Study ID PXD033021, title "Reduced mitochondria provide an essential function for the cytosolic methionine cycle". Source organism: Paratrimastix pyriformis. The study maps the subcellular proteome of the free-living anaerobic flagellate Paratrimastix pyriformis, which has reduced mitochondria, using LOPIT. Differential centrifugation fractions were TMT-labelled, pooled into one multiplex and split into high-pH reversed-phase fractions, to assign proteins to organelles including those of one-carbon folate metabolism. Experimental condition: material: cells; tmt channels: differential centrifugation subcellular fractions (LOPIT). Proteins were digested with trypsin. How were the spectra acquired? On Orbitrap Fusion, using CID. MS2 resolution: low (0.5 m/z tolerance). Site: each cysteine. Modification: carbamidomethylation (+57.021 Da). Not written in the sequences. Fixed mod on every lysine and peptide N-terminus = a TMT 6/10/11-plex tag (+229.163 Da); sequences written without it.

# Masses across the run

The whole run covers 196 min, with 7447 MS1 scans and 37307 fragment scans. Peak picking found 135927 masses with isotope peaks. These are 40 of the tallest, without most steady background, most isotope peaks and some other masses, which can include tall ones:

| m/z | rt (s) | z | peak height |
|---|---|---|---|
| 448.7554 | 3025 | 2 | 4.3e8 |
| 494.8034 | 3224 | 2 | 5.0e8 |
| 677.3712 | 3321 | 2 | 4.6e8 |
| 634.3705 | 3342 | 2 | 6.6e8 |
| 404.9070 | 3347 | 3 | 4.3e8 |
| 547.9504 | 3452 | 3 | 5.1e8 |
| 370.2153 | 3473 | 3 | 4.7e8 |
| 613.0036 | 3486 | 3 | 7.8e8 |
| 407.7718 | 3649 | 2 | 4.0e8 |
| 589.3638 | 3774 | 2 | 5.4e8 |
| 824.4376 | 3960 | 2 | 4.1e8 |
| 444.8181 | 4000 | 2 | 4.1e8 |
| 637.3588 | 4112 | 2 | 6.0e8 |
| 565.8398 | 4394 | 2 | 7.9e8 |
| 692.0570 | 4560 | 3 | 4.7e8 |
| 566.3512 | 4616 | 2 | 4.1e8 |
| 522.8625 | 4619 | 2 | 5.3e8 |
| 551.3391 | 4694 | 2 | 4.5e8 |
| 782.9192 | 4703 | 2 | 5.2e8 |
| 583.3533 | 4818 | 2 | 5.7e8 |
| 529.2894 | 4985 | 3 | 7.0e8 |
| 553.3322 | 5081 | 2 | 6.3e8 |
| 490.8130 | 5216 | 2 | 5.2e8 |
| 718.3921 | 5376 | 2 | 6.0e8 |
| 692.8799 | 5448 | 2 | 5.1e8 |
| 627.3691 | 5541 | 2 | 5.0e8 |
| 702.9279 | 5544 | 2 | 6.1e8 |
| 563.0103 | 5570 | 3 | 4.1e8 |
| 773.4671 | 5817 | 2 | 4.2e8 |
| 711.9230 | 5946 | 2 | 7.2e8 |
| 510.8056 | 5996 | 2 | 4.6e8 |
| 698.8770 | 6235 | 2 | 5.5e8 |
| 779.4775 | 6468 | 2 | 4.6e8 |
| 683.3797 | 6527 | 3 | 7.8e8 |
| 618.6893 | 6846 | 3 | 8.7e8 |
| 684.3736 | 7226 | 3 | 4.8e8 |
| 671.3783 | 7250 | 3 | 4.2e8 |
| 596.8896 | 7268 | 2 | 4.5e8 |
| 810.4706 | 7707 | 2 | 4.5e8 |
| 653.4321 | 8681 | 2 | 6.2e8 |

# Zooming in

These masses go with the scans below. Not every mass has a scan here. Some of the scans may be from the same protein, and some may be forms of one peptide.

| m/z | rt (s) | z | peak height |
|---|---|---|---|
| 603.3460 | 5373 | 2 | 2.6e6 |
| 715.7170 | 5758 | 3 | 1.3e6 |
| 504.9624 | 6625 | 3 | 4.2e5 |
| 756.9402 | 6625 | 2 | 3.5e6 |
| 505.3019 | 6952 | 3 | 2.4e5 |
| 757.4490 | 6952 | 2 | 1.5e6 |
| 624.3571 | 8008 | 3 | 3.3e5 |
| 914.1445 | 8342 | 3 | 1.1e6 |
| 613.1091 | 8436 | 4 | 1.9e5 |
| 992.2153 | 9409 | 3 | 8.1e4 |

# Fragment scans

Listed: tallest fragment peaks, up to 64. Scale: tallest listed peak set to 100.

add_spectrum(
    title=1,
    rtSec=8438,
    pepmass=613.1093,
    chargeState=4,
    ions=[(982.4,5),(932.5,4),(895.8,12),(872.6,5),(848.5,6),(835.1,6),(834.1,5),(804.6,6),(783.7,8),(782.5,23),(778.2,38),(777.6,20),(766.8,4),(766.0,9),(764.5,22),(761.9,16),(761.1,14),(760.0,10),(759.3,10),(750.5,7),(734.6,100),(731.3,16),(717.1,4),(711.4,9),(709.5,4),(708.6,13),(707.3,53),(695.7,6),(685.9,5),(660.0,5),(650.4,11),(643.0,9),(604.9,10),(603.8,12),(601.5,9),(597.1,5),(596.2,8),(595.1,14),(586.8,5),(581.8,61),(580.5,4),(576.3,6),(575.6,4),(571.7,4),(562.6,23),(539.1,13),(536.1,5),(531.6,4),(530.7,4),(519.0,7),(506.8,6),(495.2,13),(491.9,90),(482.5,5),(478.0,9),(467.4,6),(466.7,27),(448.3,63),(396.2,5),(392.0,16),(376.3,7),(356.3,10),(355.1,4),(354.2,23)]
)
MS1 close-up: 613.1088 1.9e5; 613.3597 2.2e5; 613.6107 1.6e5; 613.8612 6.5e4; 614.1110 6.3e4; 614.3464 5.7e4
Match: LAILAAISPAPAAAGPAGPPSGPPR (confidence 99%)
Protein: Lupus brain antigen (PAPYR_366, A0ABQ8UXD1)
Marked peaks: 707.3 [y7], 354.2 [y7++], 764.5 [y8], 932.5 [y10], 650.4 [y15++], 685.9 [y16++], 734.6 [y17++], 778.2 [y18++], 711.4 [b5], 782.5 [b6], 895.8 [b7], 448.3 [b7++], 491.9 [b8++], 660.0 [b12++], 731.3 [b14++], 783.7 [b6 iso1]

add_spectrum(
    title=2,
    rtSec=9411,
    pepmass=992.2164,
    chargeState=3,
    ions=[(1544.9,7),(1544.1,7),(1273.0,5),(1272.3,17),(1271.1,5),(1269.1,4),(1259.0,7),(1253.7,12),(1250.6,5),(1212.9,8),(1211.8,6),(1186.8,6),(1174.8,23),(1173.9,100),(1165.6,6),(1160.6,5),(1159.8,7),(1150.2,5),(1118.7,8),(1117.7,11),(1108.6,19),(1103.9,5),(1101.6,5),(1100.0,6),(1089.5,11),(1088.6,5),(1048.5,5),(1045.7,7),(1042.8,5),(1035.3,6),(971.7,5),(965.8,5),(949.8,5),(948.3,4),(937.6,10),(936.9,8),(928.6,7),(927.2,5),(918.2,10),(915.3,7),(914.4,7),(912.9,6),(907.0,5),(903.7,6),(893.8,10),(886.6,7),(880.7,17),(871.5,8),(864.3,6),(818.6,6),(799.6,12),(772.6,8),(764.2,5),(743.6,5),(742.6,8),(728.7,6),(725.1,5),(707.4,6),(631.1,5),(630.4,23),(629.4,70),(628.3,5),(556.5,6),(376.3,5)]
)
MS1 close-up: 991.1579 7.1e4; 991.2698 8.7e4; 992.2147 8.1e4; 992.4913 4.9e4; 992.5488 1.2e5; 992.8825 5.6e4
Match: CQVRLGRPYEAARDFLLAAVGPGAR with an M+2 precursor (confidence 30%)
Protein: Lupus brain antigen (PAPYR_366, A0ABQ8UXD1), if the peptide is right
Marked peaks: 556.5 [y6], 1186.8 [y12], 707.4 [y14++], 937.6 [y18++], 886.6 [b5], 893.8 [b13++], 1173.9 [b18++]

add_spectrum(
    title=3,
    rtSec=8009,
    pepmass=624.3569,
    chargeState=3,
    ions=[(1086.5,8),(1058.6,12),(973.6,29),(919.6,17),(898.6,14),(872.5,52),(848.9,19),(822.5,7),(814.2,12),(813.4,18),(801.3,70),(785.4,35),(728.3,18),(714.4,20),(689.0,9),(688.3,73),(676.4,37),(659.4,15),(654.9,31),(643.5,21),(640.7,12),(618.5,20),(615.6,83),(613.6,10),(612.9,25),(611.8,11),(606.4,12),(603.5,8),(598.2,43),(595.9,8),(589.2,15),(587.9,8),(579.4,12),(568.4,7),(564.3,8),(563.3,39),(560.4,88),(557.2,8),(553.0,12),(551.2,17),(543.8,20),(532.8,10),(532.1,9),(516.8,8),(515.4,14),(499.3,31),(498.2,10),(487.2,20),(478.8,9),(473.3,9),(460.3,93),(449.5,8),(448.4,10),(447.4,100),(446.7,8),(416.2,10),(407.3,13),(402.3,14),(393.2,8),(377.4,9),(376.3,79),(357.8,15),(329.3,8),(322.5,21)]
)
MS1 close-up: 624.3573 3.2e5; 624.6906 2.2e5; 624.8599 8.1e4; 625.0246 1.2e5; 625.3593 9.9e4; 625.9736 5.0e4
Match: TALQAALCHLFLQR (confidence 99%)
Protein: Lupus brain antigen (PAPYR_366, A0ABQ8UXD1)
Marked peaks: 416.2 [y3], 563.3 [y4], 676.4 [y5], 813.4 [y6], 407.3 [y6++], 973.6 [y7], 1086.5 [y8], 543.8 [y8++], 579.4 [y9++], 402.3 [b2], 515.4 [b3], 643.5 [b4], 714.4 [b5], 898.6 [b7], 1058.6 [b8], 598.2 [b9++], 654.9 [b10++], 728.3 [b11++], 848.9 [b13++], 659.4 [y5-NH3], 487.2 [y7++ or a3], 785.4 [b6 or b12++], 618.5 [parent-H2O+++], 564.3 [y4 iso1], 814.2 [y6 iso1]

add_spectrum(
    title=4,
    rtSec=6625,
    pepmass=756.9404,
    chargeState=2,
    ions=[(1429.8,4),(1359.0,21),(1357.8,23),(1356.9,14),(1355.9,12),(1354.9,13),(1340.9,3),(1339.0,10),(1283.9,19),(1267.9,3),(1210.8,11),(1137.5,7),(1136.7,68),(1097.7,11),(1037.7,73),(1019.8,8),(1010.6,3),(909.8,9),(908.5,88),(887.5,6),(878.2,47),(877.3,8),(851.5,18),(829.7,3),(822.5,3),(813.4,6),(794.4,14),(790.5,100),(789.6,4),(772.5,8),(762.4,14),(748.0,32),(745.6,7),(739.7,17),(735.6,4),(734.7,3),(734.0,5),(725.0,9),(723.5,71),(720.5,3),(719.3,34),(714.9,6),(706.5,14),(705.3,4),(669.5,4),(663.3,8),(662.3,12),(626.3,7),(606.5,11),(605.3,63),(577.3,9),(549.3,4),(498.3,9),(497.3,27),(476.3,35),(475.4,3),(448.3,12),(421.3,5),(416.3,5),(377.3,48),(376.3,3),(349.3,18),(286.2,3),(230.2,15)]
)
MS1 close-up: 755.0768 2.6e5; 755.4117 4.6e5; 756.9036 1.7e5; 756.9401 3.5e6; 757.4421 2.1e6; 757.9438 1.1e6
Match: FVEGGAPPLLGAR (confidence 99%)
Protein: Lupus brain antigen (PAPYR_366, A0ABQ8UXD1)
Marked peaks: 416.3 [y4], 626.3 [y6], 723.5 [y7], 794.4 [y8], 851.5 [y9], 908.5 [y10], 1037.7 [y11], 1136.7 [y12], 377.3 [b1], 476.3 [b2], 605.3 [b3], 662.3 [b4], 719.3 [b5], 790.5 [b6], 887.5 [b7], 1097.7 [b9], 1210.8 [b10], 1267.9 [b11], 286.2 [y3-NH3], 706.5 [y7-NH3], 772.5 [b6-H2O], 349.3 [a1], 448.3 [a2], 577.3 [a3], 762.4 [a6], 748.0 [parent-H2O++], 720.5 [b5 iso1]

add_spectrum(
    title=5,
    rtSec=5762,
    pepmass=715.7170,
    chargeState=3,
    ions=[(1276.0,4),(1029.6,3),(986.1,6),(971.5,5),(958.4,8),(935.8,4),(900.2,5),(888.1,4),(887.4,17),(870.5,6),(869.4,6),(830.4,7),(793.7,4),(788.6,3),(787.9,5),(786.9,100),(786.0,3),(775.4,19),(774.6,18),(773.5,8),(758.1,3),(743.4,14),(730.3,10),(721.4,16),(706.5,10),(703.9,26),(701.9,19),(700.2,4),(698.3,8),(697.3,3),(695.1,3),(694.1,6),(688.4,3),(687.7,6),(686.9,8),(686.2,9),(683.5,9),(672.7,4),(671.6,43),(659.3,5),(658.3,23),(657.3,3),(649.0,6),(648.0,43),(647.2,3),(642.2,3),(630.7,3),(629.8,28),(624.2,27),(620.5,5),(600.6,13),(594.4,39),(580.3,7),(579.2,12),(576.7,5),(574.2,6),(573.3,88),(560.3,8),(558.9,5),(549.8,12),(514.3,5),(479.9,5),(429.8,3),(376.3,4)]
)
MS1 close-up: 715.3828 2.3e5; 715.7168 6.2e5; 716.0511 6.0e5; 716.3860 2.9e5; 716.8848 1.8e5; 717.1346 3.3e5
Match: TTGAVAEVSAAAGSGIPEATR (confidence 99%)
Protein: Lupus brain antigen (PAPYR_366, A0ABQ8UXD1)
Marked peaks: 573.3 [y5], 686.2 [y6], 743.4 [y7], 830.4 [y8], 887.4 [y9], 1029.6 [y11], 560.3 [b4], 558.9 [b10++], 629.8 [b12++], 658.3 [b13++], 701.9 [b14++], 786.9 [b16++], 986.1 [b20++], 869.4 [y9-H2O], 549.8 [b10-H2O++], 721.4 [b15-H2O++], 594.4 [y13++ or b11++], 730.3 [b6 or b15++], 574.2 [y5 iso1]

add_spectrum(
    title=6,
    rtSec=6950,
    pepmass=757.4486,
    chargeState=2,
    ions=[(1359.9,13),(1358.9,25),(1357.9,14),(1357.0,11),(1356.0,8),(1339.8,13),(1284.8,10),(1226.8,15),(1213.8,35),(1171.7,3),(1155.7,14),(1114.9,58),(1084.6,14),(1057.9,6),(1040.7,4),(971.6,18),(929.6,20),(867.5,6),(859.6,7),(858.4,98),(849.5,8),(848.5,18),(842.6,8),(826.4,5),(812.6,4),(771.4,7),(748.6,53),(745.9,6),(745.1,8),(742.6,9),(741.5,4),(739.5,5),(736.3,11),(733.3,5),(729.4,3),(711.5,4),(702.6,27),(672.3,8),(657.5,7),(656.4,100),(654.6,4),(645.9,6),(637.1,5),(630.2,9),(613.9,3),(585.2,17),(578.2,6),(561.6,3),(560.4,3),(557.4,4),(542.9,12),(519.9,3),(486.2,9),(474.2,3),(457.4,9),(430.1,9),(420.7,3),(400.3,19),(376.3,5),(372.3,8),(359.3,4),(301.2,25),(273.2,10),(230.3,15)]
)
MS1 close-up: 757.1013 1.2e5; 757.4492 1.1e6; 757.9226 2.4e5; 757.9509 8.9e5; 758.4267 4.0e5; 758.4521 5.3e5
Match: AVGQSADLLAALR (confidence 99%)
Protein: Lupus brain antigen (PAPYR_366, A0ABQ8UXD1)
Marked peaks: 359.3 [y3], 656.4 [y6], 771.4 [y7], 842.6 [y8], 929.6 [y9], 1114.9 [y11], 1213.8 [y12], 301.2 [b1], 400.3 [b2], 457.4 [b3], 585.2 [b4], 672.3 [b5], 858.4 [b7], 971.6 [b8], 1084.6 [b9], 1155.7 [b10], 1226.8 [b11], 1339.8 [b12], 1040.7 [y10-NH3], 654.6 [b5-H2O], 273.2 [a1], 372.3 [a2], 557.4 [a4], 748.6 [parent-H2O++], 657.5 [y6 iso1], 859.6 [b7 iso1]

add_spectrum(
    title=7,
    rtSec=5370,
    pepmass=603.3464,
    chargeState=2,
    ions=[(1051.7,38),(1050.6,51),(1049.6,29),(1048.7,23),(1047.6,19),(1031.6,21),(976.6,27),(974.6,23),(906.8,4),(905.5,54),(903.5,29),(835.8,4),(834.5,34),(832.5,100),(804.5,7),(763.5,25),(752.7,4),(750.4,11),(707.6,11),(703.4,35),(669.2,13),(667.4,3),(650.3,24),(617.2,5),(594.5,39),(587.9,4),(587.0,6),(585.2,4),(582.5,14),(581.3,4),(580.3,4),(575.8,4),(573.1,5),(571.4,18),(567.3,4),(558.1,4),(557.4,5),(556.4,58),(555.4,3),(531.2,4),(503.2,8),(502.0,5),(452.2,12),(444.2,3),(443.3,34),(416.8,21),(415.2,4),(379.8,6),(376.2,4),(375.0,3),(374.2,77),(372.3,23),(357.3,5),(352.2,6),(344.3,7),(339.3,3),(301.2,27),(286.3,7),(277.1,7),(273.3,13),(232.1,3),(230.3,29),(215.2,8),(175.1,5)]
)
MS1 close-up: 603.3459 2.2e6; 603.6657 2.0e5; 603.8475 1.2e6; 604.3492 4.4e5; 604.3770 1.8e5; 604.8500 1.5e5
Match: AAALFEAAGR (confidence 99%)
Protein: Lupus brain antigen (PAPYR_366, A0ABQ8UXD1)
Marked peaks: 175.1 [y1], 232.1 [y2], 374.2 [y4], 503.2 [y5], 650.3 [y6], 763.5 [y7], 834.5 [y8], 905.5 [y9], 301.2 [b1], 372.3 [b2], 443.3 [b3], 556.4 [b4], 703.4 [b5], 832.5 [b6], 903.5 [b7], 974.6 [b8], 1031.6 [b9], 215.2 [y2-NH3], 286.3 [y3-NH3], 357.3 [y4-NH3], 273.3 [a1], 344.3 [a2], 415.2 [a3], 804.5 [a6], 594.5 [parent-H2O++], 444.2 [b3 iso1], 557.4 [b4 iso1]

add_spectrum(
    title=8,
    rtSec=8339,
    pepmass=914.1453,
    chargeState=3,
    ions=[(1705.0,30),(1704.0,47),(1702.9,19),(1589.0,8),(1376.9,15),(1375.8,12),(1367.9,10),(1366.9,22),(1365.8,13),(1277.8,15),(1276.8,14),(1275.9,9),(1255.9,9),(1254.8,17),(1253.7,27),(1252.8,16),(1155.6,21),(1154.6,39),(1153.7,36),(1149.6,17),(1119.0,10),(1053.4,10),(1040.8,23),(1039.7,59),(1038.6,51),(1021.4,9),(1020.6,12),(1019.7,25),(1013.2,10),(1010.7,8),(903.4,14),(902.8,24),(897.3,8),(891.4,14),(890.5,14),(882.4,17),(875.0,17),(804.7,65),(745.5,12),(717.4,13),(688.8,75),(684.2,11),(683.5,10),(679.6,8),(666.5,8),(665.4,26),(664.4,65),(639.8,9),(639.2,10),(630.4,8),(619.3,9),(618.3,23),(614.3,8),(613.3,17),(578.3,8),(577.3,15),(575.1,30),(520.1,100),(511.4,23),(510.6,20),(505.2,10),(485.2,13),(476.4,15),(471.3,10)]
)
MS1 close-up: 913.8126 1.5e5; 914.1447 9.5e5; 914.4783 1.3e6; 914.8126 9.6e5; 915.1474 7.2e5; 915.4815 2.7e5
Match: FSLSPEEEQVLVDPHSVICLGR (confidence 99%)
Protein: Lupus brain antigen (PAPYR_366, A0ABQ8UXD1)
Marked peaks: 505.2 [y4], 618.3 [y5], 717.4 [y6], 804.7 [y7], 471.3 [y8++], 1038.6 [y9], 520.1 [y9++], 1153.7 [y10], 1252.8 [y11], 1365.8 [y12], 683.5 [y12++], 664.4 [b4], 890.5 [b6], 1019.7 [b7], 1276.8 [b9], 1375.8 [b10], 1702.9 [b13], 1119.0 [b18++], 575.1 [y15+++ or b8++], 577.3 [b3 or y10++], 619.3 [y5 iso1], 665.4 [b4 iso1], 1020.6 [b7 iso1]

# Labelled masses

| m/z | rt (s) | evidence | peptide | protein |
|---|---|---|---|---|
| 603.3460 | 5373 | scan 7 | AAALFEAAGR | Lupus brain antigen (A0ABQ8UXD1) |
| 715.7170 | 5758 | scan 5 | TTGAVAEVSAAAGSGIPEATR | Lupus brain antigen (A0ABQ8UXD1) |
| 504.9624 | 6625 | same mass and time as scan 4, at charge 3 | FVEGGAPPLLGAR | Lupus brain antigen (A0ABQ8UXD1) |
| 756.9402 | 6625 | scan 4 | FVEGGAPPLLGAR | Lupus brain antigen (A0ABQ8UXD1) |
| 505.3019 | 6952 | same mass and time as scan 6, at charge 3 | AVGQSADLLAALR | Lupus brain antigen (A0ABQ8UXD1) |
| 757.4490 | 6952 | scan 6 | AVGQSADLLAALR | Lupus brain antigen (A0ABQ8UXD1) |
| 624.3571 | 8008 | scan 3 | TALQAALCHLFLQR | Lupus brain antigen (A0ABQ8UXD1) |
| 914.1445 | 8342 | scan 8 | FSLSPEEEQVLVDPHSVICLGR | Lupus brain antigen (A0ABQ8UXD1) |
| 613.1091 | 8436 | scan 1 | LAILAAISPAPAAAGPAGPPSGPPR | Lupus brain antigen (A0ABQ8UXD1) |
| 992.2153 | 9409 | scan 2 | CQVRLGRPYEAARDFLLAAVGPGAR with an M+2 precursor (only a guess) | Lupus brain antigen (A0ABQ8UXD1), if the peptide is right |

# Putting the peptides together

- Scans 1, 3, 4, 5, 6, 7 and 8: 7 peptides of Lupus brain antigen (PAPYR_366, A0ABQ8UXD1). These scans cover residues 282-303, 522-542, 545-569, 1298-1310, 1321-1330, 1602-1615 and 2343-2355 of its 2636 residues. Scan 2 may belong here too.